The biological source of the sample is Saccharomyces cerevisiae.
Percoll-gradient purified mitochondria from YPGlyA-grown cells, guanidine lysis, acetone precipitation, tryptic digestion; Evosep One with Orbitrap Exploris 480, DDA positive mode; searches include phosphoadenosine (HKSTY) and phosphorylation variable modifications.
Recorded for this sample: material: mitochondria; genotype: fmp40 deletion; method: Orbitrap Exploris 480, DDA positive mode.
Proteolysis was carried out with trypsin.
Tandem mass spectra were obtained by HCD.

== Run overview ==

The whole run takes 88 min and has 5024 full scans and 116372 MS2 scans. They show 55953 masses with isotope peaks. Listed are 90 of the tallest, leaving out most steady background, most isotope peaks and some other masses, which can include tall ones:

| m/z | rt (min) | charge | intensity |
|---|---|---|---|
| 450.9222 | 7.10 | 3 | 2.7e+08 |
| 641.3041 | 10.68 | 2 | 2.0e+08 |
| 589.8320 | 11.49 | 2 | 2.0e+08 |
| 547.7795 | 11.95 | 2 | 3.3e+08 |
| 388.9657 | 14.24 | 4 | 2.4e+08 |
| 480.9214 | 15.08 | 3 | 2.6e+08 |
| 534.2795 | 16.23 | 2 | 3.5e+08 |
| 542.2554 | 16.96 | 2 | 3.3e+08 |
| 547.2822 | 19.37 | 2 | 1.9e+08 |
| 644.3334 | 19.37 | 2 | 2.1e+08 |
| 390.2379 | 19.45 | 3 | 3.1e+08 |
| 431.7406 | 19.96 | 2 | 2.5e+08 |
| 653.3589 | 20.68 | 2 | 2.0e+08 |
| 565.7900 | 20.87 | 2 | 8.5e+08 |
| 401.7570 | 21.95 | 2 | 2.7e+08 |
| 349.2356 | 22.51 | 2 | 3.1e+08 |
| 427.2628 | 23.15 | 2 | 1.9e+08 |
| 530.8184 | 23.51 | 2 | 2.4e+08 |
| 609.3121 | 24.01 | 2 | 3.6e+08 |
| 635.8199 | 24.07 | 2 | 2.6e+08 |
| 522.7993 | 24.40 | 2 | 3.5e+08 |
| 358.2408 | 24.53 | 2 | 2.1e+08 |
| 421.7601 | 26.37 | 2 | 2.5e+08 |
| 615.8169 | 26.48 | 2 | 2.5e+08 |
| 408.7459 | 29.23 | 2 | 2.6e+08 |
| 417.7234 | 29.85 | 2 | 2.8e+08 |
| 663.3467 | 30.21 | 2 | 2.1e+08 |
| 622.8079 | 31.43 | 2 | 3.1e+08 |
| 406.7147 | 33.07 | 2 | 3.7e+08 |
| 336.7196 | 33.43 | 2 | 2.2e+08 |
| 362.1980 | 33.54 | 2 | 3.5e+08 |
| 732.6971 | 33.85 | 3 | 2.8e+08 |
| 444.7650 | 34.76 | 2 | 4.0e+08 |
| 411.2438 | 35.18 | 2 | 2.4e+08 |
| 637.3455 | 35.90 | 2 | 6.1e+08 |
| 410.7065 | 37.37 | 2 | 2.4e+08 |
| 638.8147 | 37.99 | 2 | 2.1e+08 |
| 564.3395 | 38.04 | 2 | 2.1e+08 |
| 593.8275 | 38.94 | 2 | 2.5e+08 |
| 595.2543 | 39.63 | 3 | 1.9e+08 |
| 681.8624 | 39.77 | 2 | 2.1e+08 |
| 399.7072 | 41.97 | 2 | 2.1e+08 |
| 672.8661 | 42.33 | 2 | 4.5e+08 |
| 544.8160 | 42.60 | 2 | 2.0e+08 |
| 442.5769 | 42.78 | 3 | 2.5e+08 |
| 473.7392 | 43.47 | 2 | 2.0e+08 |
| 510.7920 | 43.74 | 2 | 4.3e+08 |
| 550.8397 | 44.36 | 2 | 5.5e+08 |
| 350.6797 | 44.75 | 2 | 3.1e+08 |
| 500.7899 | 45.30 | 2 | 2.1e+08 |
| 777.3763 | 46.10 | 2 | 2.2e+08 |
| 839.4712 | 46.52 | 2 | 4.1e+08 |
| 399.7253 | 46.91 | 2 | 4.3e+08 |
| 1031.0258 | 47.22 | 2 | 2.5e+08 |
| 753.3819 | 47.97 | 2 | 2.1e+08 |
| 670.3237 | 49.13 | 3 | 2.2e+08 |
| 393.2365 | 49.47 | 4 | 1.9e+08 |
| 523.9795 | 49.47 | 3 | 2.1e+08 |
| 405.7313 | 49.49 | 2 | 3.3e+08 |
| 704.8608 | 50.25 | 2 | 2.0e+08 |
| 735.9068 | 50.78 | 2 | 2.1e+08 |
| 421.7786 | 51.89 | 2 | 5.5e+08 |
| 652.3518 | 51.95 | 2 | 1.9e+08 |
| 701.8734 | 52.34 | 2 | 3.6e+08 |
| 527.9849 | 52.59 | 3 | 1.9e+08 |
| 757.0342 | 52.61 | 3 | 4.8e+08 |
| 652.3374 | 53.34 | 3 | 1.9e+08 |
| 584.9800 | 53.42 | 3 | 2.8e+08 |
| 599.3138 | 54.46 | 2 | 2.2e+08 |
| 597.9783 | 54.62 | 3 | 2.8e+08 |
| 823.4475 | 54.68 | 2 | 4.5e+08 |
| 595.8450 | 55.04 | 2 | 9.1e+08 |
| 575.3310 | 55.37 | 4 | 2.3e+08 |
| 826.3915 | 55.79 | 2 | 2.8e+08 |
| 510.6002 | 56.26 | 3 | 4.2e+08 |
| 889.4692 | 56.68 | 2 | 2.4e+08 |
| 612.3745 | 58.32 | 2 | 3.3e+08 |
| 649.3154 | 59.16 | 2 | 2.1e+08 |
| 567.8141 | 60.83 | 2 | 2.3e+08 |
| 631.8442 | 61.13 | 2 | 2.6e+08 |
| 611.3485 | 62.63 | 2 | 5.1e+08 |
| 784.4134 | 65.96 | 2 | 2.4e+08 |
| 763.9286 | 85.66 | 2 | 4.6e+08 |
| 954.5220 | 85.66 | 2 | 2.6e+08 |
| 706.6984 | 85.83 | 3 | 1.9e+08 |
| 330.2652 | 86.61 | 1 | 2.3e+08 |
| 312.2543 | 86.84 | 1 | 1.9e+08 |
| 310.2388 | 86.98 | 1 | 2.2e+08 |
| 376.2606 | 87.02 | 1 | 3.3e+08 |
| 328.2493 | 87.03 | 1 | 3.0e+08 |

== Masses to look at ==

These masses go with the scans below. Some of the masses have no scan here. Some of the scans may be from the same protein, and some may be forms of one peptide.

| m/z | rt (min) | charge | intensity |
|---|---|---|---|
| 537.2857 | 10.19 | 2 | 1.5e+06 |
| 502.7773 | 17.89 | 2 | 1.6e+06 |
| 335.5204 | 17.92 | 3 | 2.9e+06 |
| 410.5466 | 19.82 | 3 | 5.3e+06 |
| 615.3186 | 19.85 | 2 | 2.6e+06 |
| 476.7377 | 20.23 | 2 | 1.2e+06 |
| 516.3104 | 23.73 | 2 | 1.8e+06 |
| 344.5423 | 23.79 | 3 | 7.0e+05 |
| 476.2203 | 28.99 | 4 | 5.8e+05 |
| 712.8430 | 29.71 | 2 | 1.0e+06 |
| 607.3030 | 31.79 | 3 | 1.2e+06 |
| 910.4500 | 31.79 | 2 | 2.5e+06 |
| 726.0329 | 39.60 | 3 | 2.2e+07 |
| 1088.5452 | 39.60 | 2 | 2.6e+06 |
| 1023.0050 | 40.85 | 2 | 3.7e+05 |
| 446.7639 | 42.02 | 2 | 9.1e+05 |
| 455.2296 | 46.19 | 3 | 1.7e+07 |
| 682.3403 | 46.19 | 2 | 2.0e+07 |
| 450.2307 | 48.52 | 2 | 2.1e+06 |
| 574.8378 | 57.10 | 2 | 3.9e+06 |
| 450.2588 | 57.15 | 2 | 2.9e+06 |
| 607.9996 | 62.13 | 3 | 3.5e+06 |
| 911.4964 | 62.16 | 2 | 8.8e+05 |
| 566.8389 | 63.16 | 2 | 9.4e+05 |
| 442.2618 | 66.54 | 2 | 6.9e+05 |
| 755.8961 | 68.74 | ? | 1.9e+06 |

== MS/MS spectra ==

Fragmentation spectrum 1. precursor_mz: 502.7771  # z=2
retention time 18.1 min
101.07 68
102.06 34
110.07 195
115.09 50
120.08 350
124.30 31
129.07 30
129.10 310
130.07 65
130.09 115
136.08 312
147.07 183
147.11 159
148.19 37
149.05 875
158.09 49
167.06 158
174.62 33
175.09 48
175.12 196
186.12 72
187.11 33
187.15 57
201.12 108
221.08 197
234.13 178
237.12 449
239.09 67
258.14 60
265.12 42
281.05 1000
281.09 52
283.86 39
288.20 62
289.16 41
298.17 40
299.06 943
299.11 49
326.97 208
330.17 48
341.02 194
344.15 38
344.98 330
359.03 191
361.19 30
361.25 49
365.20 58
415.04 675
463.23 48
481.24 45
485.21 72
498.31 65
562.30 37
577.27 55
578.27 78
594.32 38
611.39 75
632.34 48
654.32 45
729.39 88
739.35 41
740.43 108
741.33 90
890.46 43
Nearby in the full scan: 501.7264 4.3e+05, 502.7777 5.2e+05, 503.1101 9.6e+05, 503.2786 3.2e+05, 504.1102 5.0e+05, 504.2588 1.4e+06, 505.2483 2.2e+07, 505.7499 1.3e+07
Interpretation: TYEIHTLK
Confidence in the match: very high
Ion assignments:
y_1	147.11
y_3	361.25
y_4	498.31
y_5	611.39
y_6	740.43
b_2	265.12
y_1-H2O	129.10
y_1-NH3	130.09
a_2	237.12
E immonium	102.06
H immonium	110.07
Y immonium	136.08

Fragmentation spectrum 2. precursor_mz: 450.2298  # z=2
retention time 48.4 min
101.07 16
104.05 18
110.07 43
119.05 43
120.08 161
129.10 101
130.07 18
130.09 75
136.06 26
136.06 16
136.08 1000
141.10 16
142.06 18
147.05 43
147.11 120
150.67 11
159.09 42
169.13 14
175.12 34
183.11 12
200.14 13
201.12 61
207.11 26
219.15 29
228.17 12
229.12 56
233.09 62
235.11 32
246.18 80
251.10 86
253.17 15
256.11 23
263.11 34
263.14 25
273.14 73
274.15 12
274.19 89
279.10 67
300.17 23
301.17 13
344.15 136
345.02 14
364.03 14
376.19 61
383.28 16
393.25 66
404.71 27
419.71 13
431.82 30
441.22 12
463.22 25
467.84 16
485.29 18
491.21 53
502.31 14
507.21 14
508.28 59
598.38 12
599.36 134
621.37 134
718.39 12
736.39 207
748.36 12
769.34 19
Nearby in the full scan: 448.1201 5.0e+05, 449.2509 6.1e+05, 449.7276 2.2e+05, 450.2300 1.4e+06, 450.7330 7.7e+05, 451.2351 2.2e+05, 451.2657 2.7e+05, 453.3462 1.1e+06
Interpretation: YDLN(+0.98)FVK
Confidence in the match: very high
Ion assignments:
y_1	147.11
y_2	246.18
y_3	393.25
y_4	508.28
y_5	621.37
y_6	736.39
b_2	279.10
b_4	507.21
y_1-H2O	129.10
y_1-NH3	130.09
y_2-H2O	228.17
y_6-H2O	718.39
a_2	251.10
DL-CO internal	201.12
DL internal	229.12
N(+0.98)F-CO internal	235.11
N(+0.98)F internal	263.11
DLN(+0.98) internal	344.15
LN(+0.98)F internal	376.19
DLN(+0.98)F internal	491.21
F immonium	120.08
Y immonium	136.08

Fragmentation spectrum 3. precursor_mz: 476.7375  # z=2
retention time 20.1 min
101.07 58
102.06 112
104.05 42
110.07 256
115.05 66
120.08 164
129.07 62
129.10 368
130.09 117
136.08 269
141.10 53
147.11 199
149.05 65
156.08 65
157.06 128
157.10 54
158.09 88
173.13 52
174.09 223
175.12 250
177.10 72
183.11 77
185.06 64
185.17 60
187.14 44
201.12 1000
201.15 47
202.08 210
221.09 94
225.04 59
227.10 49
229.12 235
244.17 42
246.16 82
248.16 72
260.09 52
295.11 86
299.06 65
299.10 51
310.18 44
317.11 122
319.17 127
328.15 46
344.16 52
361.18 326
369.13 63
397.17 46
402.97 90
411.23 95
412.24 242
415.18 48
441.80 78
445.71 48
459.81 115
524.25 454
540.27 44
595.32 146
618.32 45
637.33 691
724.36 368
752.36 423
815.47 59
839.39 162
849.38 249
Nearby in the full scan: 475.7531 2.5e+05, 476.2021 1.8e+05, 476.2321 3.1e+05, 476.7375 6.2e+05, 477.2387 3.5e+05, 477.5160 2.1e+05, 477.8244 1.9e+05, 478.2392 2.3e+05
Interpretation: DLSPETYK
Confidence in the match: very high
Ion assignments:
y_1	147.11
y_2	310.18
y_3	411.23
y_4	540.27
y_5	637.33
y_5²⁺	319.17
y_6	724.36
b_2	229.12
y_1-H2O	129.10
y_1-NH3	130.09
a_2	201.12
PET internal	328.15
SPET internal	415.18
E immonium	102.06
Y immonium	136.08

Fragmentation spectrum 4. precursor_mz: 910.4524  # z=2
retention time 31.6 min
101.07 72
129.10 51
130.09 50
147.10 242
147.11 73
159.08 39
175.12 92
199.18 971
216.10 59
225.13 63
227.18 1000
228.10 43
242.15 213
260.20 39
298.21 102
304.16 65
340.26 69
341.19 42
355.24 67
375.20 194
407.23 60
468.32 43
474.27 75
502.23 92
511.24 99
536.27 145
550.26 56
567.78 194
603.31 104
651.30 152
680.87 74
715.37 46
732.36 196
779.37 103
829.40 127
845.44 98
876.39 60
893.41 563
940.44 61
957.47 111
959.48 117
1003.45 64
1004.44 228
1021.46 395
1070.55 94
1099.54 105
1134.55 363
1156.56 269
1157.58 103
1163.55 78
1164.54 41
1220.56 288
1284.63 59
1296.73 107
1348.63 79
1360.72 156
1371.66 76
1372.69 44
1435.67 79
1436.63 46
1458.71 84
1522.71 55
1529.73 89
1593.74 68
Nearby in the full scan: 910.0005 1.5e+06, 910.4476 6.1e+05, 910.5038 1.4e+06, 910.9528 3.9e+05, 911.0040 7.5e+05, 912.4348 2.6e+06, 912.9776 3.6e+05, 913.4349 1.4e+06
Interpretation: IIASSQGGM(+15.99)NIEEVAER
Confidence in the match: very high
Ion assignments:
y_1	175.12
y_2	304.16
y_3	375.20
y_4	474.27
y_5	603.31
y_6	732.36
y_7	845.44
y_8	959.48
y_10	1163.55
y_11	1220.56
y_12	1348.63
y_13	1435.67
y_14	1522.71
y_15	1593.74
b_2	227.18
b_3	298.21
y_11-CH4SO	1156.56
y_12-CH4SO	1284.63
y_13-CH4SO	1371.66
y_15-CH4SO	1529.73
b_10-H2O	957.47
b_11-H2O	1070.55
a_2	199.18
AS internal	159.08
SQ internal	216.10
Q immonium	101.07

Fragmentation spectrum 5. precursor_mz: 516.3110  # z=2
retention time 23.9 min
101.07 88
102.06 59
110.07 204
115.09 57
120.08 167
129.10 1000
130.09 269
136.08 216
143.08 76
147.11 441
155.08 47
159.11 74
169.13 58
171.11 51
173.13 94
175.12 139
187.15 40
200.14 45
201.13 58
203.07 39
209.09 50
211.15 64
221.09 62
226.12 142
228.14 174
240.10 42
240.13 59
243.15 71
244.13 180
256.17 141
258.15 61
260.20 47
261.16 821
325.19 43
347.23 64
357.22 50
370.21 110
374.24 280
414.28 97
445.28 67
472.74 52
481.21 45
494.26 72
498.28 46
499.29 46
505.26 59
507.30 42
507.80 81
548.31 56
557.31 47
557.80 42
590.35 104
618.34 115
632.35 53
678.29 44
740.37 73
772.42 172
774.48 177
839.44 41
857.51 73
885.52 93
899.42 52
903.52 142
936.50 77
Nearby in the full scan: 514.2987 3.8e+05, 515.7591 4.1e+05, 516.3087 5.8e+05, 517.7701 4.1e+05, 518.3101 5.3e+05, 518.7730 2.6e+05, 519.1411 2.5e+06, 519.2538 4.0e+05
Interpretation: KESNLLSIK
Confidence in the match: very high
Ion assignments:
y_1	147.11
y_2	260.20
y_3	347.23
y_7	774.48
y_8	903.52
b_2	258.15
b_7	772.42
b_8	885.52
y_1-H2O	129.10
y_1-NH3	130.09
b_2-H2O	240.13
a_8	857.51
precursor-NH3²⁺	507.80
E immonium	102.06

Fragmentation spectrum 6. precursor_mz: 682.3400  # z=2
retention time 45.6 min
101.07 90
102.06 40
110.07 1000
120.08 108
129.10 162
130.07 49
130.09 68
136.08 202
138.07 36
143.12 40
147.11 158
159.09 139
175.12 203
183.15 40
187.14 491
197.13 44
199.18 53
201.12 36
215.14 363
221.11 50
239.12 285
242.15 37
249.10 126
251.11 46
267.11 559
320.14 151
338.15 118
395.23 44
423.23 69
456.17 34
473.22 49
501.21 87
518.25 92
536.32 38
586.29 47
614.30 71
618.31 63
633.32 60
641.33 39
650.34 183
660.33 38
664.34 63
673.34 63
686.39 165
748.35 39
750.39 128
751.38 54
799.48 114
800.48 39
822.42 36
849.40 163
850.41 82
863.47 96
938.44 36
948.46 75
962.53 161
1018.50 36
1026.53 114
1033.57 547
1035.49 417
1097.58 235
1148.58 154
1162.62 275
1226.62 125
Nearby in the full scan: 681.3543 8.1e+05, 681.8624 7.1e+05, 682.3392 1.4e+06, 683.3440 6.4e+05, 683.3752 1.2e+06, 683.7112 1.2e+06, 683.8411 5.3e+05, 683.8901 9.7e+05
Interpretation: HEAYLSILM(+15.99)DR
Confidence in the match: very high
Ion assignments:
y_1	175.12
y_6	750.39
y_7	863.47
y_8	1026.53
y_9	1097.58
y_10	1226.62
b_2	267.11
b_3	338.15
b_4	501.21
b_5	614.30
y_6-CH4SO	686.39
y_7-H2O²⁺	423.23
y_9-CH4SO	1033.57
y_10-CH4SO	1162.62
b_2-H2O	249.10
b_3-H2O	320.14
a_2	239.12
a_4	473.22
precursor-CH4SO²⁺	650.34
precursor-H2O²⁺	673.34
LS internal	201.12
E immonium	102.06
H immonium	110.07
Y immonium	136.08

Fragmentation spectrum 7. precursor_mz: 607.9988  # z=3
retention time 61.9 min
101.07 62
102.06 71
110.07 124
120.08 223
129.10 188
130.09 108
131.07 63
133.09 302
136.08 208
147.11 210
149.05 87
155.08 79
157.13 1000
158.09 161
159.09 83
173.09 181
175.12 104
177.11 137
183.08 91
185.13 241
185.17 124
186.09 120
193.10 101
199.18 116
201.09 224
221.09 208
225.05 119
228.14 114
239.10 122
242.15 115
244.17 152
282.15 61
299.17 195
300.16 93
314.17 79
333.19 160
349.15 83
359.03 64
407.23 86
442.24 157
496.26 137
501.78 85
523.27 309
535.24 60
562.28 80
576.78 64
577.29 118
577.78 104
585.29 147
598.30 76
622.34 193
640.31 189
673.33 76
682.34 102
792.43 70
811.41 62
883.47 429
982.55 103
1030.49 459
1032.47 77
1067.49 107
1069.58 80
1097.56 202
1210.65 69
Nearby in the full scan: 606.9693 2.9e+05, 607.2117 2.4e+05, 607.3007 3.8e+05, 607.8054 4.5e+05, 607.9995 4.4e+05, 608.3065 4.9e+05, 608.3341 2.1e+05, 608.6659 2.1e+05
Interpretation: EALLNALDVPLHEYPK
Confidence in the match: very high
Ion assignments:
y_1	147.11
y_2	244.17
y_3	407.23
y_5	673.33
y_7	883.47
y_7²⁺	442.24
y_8	982.55
y_9	1097.56
y_10	1210.65
b_2	201.09
b_3	314.17
y_1-H2O	129.10
y_1-NH3	130.09
b_2-H2O	183.08
a_1	102.06
a_2	173.09
LNA internal	299.17
ALD internal	300.16
PLHEY internal	640.31
H immonium	110.07
Y immonium	136.08

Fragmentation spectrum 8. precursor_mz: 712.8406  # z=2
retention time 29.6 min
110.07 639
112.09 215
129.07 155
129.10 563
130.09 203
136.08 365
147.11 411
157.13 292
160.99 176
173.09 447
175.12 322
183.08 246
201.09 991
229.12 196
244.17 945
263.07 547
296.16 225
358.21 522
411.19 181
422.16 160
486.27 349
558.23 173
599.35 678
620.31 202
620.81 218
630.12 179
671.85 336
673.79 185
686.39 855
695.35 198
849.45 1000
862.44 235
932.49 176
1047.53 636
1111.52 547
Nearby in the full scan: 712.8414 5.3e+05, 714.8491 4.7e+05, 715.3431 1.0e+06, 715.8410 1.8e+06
Interpretation: EAIDM(+15.99)YSIQNPK
Confidence in the match: very high
Ion assignments:
y_1	147.11
y_2	244.17
y_3	358.21
y_4	486.27
y_5	599.35
y_6	686.39
y_7	849.45
y_9	1111.52
b_2	201.09
y_1-H2O	129.10
y_1-NH3	130.09
y_8-CH4SO	932.49
b_2-H2O	183.08
b_3-H2O	296.16
b_4-H2O	411.19
b_5-H2O	558.23
a_2	173.09
ID internal	229.12
DM(+15.99) internal	263.07
Y immonium	136.08

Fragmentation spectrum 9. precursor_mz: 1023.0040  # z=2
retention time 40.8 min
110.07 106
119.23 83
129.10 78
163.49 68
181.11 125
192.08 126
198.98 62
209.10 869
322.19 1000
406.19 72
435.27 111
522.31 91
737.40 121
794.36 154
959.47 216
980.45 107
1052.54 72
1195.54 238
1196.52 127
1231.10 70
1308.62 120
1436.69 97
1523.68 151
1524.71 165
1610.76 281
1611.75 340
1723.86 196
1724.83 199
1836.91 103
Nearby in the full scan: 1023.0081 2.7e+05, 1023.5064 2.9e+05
Interpretation: AHLISSQLSQWNYNNNR
Confidence in the match: very high
Ion assignments:
y_6	794.36
y_7	980.45
y_9	1195.54
y_10	1308.62
y_11	1436.69
y_12	1523.68
y_13	1610.76
y_14	1723.86
y_15	1836.91
b_2	209.10
b_3	322.19
b_4	435.27
b_5	522.31
b_7	737.40
a_2	181.11
H immonium	110.07

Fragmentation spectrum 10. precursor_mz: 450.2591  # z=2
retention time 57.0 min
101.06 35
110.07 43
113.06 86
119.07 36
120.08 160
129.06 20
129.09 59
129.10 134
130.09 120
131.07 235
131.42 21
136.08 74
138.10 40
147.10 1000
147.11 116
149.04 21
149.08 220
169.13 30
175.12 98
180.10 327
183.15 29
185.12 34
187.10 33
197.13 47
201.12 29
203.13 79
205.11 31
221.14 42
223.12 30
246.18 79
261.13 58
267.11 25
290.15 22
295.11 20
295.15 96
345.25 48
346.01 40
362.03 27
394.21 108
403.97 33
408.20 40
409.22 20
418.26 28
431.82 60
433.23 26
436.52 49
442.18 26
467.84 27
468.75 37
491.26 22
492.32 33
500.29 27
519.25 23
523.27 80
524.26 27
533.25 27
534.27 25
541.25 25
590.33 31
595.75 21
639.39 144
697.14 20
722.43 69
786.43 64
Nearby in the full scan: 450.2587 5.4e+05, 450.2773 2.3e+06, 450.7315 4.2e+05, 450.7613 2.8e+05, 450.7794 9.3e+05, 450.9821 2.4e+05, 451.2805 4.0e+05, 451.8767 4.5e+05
Interpretation: LM(+15.99)FFVVK
Confidence in the match: very high
Ion assignments:
y_1	147.11
y_2	246.18
y_3	345.25
y_4	492.32
y_5	639.39
y_6	786.43
b_2	261.13
b_3	408.20
y_1-H2O	129.10
y_1-NH3	130.09
y_6-CH4SO	722.43
b_2-CH4SO	197.13
b_5-CH4SO	590.33
precursor-CH4SO²⁺	418.26
F immonium	120.08

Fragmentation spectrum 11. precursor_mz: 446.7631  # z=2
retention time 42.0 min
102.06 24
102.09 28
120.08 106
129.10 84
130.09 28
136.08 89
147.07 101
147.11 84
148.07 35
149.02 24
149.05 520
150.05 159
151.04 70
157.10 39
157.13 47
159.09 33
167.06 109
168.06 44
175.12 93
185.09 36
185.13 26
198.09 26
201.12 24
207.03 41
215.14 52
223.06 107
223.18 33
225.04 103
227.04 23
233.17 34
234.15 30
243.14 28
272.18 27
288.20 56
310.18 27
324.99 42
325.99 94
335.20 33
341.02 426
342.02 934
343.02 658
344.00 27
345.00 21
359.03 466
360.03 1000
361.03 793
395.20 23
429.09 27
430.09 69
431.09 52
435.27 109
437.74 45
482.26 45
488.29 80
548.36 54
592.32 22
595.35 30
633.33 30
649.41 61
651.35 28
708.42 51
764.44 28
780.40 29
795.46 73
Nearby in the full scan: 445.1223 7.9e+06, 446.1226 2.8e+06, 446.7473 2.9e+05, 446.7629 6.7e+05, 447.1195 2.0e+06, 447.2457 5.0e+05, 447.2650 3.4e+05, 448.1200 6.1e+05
Interpretation: PSLLFTSK
Confidence in the match: high
Ion assignments:
y_1	147.11
y_2	234.15
y_3	335.20
y_4	482.26
y_5	595.35
y_7	795.46
b_2	185.09
y_1-H2O	129.10
y_1-NH3	130.09
a_2	157.10
F immonium	120.08

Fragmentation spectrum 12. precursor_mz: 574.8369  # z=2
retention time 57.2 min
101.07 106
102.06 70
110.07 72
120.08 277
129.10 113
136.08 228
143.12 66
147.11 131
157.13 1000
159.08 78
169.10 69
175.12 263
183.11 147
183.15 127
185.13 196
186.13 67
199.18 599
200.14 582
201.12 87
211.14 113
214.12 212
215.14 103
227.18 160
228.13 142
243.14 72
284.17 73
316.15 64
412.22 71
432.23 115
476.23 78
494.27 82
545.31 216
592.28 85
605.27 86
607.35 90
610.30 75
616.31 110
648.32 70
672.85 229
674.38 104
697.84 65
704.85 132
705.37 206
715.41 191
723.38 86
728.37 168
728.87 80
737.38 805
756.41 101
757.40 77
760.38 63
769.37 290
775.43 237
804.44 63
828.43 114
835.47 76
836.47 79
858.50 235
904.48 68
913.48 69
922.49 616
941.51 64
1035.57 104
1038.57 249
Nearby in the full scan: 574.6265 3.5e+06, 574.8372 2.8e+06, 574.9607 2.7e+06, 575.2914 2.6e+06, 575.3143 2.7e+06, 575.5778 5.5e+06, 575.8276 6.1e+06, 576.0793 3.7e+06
Interpretation: LLSDIIM(+15.99)ISK
Confidence in the match: very high
Ion assignments:
y_1	147.11
y_4	494.27
y_5	607.35
y_7	835.47
y_8	922.49
b_2	227.18
y_1-H2O	129.10
y_8-CH4SO	858.50
y_8-H2O	904.48
a_2	199.18
y_7 13C	836.47

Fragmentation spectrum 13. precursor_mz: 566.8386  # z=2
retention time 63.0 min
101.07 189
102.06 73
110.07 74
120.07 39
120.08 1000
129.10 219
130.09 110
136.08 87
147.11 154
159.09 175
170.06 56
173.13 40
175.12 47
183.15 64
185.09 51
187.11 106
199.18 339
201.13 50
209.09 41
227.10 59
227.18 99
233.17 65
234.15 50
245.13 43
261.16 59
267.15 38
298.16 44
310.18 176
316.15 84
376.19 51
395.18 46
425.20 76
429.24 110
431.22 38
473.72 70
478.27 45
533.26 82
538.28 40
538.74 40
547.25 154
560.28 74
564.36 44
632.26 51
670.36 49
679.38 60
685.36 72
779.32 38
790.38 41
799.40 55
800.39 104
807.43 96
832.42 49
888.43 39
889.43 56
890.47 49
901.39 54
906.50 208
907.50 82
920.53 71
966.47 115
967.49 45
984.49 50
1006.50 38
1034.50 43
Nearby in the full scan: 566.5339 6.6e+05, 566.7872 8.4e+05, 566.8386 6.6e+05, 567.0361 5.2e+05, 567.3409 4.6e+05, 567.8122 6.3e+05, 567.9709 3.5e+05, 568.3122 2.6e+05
Compared with scan 12, the neutral mass is about 16.00 Da lighter. Shared peaks include that scan's b_2 and y_1. Moved by the same mass: that scan's y_4 to 478.27, y_8 to 906.50.
Interpretation: LLSDIIMISK
Confidence in the match: very high
Ion assignments:
y_1	147.11
y_2	234.15
y_4	478.27
y_8	906.50
b_2	227.18
b_4	429.24
y_1-H2O	129.10
y_1-NH3	130.09
a_2	199.18

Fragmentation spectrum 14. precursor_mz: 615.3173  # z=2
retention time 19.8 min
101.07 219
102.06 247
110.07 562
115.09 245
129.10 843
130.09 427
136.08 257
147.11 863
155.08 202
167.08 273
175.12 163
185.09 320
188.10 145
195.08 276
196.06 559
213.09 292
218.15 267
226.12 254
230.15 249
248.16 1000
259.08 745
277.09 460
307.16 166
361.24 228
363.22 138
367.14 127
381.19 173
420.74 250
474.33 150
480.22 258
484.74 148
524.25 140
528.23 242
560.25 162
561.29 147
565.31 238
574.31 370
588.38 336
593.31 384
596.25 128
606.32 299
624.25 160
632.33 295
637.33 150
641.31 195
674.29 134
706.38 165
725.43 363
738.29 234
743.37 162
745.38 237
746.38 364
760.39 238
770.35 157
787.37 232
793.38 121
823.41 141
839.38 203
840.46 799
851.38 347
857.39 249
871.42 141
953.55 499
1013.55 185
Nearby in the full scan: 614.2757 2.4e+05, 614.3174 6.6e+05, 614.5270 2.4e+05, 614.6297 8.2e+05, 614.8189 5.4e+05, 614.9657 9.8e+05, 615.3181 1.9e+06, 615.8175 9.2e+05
Interpretation: EM(+15.99)LN(+0.98)HNLITK
Confidence in the match: very high
Ion assignments:
y_1	147.11
y_2	248.16
y_4	474.33
y_5	588.38
y_6	725.43
y_6²⁺	363.22
y_7	840.46
y_7²⁺	420.74
y_8	953.55
b_2	277.09
y_1-H2O	129.10
y_1-NH3	130.09
y_2-H2O	230.15
b_2-CH4SO	213.09
b_2-H2O	259.08
b_5-H2O	624.25
b_6-H2O	738.29
b_7-H2O	851.38
a_1	102.06
precursor-H2O²⁺	606.32
N(+0.98)HN internal	367.14
LN(+0.98)HN internal	480.22
H immonium	110.07

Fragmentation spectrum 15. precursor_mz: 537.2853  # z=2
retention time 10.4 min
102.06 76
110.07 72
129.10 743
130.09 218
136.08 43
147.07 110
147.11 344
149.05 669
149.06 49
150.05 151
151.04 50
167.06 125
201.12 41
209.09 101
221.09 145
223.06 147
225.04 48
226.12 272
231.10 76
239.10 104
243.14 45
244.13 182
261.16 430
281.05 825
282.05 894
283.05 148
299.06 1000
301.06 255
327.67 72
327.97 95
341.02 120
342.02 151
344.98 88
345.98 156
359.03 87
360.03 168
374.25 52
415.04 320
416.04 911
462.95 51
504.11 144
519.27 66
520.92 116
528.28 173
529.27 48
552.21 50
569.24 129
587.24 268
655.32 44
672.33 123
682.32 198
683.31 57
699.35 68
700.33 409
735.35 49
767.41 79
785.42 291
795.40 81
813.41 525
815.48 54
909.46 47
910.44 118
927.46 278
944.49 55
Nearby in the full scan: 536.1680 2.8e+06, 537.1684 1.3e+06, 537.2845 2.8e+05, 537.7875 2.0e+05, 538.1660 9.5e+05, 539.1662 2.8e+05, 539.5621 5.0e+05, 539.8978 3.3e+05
Interpretation: EEGRDIINK
Confidence in the match: very high
Ion assignments:
y_1	147.11
y_2	261.16
y_3	374.25
y_7	815.48
b_5	587.24
b_6	700.33
b_7	813.41
b_8	927.46
y_1-H2O	129.10
y_1-NH3	130.09
y_2-H2O	243.14
y_2-NH3	244.13
b_5-H2O	569.24
b_6-H2O	682.32
b_7-H2O	795.40
b_8-NH3	910.44
a_1	102.06
a_2	231.10
a_6	672.33
a_7	785.42
precursor-H2O²⁺	528.28

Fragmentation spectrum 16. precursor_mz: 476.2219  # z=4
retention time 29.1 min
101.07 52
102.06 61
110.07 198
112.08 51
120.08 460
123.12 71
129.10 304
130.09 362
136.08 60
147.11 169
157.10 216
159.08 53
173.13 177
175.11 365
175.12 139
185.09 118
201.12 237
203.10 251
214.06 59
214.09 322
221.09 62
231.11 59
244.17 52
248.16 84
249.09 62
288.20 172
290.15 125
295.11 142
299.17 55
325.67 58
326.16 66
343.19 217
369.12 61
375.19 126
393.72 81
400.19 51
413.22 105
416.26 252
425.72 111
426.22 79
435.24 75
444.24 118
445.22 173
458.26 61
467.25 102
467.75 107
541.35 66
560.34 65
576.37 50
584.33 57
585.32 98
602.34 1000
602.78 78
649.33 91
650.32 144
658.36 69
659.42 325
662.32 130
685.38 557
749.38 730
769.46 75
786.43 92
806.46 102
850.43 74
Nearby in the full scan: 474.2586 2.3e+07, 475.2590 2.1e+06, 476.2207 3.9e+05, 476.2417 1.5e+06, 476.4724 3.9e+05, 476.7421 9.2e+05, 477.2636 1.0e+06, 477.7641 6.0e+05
Interpretation: NEGHFLGSNFHGVTDDR
Confidence in the match: high
Ion assignments:
y_2	290.15
y_6	662.32
y_7²⁺	400.19
y_11²⁺	602.78
E immonium	102.06
H immonium	110.07
F immonium	120.08
Likely co-fragmented peptide: TTM(+15.99)WQIR [z=2] - b_2 203.10, y_2 288.20, y_3 416.26, y_4 602.34, y_5 749.38, y_6 850.43

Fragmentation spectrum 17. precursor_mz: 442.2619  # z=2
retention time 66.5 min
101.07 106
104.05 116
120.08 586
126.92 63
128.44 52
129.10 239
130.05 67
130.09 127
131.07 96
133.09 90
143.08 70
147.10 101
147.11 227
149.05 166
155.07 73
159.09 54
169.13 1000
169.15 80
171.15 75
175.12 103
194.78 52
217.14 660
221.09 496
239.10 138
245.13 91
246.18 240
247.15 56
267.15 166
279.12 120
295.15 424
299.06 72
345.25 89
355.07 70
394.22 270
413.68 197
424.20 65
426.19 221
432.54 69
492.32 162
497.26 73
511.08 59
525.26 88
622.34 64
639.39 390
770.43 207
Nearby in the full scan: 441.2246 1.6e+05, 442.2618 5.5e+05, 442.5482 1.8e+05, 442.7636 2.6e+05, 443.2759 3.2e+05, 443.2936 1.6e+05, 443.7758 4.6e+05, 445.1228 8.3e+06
Compared with scan 10, the neutral mass is about 15.99 Da lighter. Recurring here: scan 10's y_1, y_2, y_3, y_4 and y_5. Shifted by that mass: that scan's b_2 to 245.13, y_6 to 770.43.
Interpretation: LMFFVVK
Confidence in the match: very high
Ion assignments:
y_1	147.11
y_2	246.18
y_3	345.25
y_4	492.32
y_5	639.39
y_6	770.43
b_2	245.13
y_1-H2O	129.10
y_1-NH3	130.09
a_2	217.14
FFV internal	394.22
MFF internal	426.19
MFFV internal	525.26
M immonium	104.05
F immonium	120.08

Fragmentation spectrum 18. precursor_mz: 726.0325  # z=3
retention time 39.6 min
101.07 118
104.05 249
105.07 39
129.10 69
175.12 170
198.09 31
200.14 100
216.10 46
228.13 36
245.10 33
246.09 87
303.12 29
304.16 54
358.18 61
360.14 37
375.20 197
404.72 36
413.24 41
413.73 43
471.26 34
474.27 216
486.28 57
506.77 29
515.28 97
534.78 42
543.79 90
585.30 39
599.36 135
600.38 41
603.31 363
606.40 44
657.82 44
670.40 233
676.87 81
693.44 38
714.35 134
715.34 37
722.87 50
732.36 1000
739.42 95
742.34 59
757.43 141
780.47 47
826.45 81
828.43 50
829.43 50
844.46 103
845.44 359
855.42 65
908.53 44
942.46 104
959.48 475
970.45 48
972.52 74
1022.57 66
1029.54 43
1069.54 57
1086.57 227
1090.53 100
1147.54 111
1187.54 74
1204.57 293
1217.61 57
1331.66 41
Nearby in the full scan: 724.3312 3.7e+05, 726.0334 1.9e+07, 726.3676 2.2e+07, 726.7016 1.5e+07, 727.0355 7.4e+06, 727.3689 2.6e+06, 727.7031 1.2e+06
Relative to scan 4, the neutral mass is about 356.19 Da heavier. Shared peaks include scan 4's y_1, y_2, y_3, y_4, y_5, y_6, y_7 and y_8.
Interpretation: KPM(+15.99)IIASSQGGMNIEEVAER
Confidence in the match: very high
Ion assignments:
y_1	175.12
y_2	304.16
y_3	375.20
y_4	474.27
y_5	603.31
y_6	732.36
y_7	845.44
y_8	959.48
y_9	1090.53
y_10	1147.54
y_11	1204.57
b_5	599.36
b_6	670.40
b_7	757.43
b_8	844.46
b_9	972.52
b_10	1029.54
b_10²⁺	515.28
b_11	1086.57
b_11²⁺	543.79
b_12	1217.61
b_13	1331.66
b_14²⁺	722.87
y_3-NH3	358.18
y_5-H2O	585.30
y_6-H2O	714.35
y_8-NH3	942.46
y_11-NH3	1187.54
b_2-NH3²⁺	105.07
b_6-CH4SO	606.40
b_7-H2O	739.42
b_8-CH4SO	780.47
b_8-H2O	826.45
b_8-H2O²⁺	413.73
b_11-CH4SO	1022.57
b_11-NH3	1069.54
b_11-H2O²⁺	534.78
b_13-NH3²⁺	657.82
SQ-H2O internal	198.09
NI-CO internal	200.14
SQ internal	216.10
NI internal	228.13
PM(+15.99) internal	245.10
MN internal	246.09
GMN internal	303.12
GGMN internal	360.14
Q immonium	101.07
M immonium	104.05

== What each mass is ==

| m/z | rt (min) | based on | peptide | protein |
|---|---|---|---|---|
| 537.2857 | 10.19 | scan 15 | EEGRDIINK | LSC2 |
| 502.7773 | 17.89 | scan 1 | TYEIHTLK | FZO1 |
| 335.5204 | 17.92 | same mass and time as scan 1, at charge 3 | TYEIHTLK | FZO1 |
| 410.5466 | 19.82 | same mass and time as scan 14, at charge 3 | EM(+15.99)LN(+0.98)HNLITK | LSC2 |
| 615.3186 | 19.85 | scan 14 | EM(+15.99)LN(+0.98)HNLITK | LSC2 |
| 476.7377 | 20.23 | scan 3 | DLSPETYK | FZO1 |
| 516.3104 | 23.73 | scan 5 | KESNLLSIK | FZO1 |
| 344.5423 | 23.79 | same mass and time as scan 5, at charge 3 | KESNLLSIK | FZO1 |
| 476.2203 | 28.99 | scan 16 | NEGHFLGSNFHGVTDDR | FZO1 |
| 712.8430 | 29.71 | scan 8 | EAIDM(+15.99)YSIQNPK | FZO1 |
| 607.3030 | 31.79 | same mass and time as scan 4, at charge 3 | IIASSQGGM(+15.99)NIEEVAER | LSC2 |
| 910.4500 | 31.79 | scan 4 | IIASSQGGM(+15.99)NIEEVAER | LSC2 |
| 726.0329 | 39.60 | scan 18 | KPM(+15.99)IIASSQGGMNIEEVAER | LSC2 |
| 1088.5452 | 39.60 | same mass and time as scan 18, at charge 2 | KPM(+15.99)IIASSQGGMNIEEVAER | LSC2 |
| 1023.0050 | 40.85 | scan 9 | AHLISSQLSQWNYNNNR | FZO1 |
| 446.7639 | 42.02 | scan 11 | PSLLFTSK | FZO1 |
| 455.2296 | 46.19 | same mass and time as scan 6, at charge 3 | HEAYLSILM(+15.99)DR | LSC2 |
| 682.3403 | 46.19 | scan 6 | HEAYLSILM(+15.99)DR | LSC2 |
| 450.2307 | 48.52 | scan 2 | YDLN(+0.98)FVK | LSC2 |
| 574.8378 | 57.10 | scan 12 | LLSDIIM(+15.99)ISK | FZO1 |
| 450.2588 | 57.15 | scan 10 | LM(+15.99)FFVVK | FZO1 |
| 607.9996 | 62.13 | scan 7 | EALLNALDVPLHEYPK | FZO1 |
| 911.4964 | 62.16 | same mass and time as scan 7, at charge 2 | EALLNALDVPLHEYPK | FZO1 |
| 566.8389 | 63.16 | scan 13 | LLSDIIMISK | FZO1 |
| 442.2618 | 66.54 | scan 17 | LMFFVVK | FZO1 |
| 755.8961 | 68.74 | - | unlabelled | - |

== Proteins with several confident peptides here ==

- Scans 1, 3, 5, 7, 8, 9, 10, 11, 12, 13, 16 and 17: 10 peptides of Mitofusin FZO1 (FZO1, P38297). These scans cover residues 38-54, 80-96, 252-271, 364-370, 391-398, 475-484, 539-554, 696-703 and 823-831 of its 855 residues.
- Scans 2, 4, 6, 14, 15 and 18: 6 peptides of Succinate--CoA ligase [ADP-forming] subunit beta, mitochondrial (LSC2, P53312). These scans cover residues 112-121, 143-153, 157-176, 288-294 and 395-403 of its 427 residues.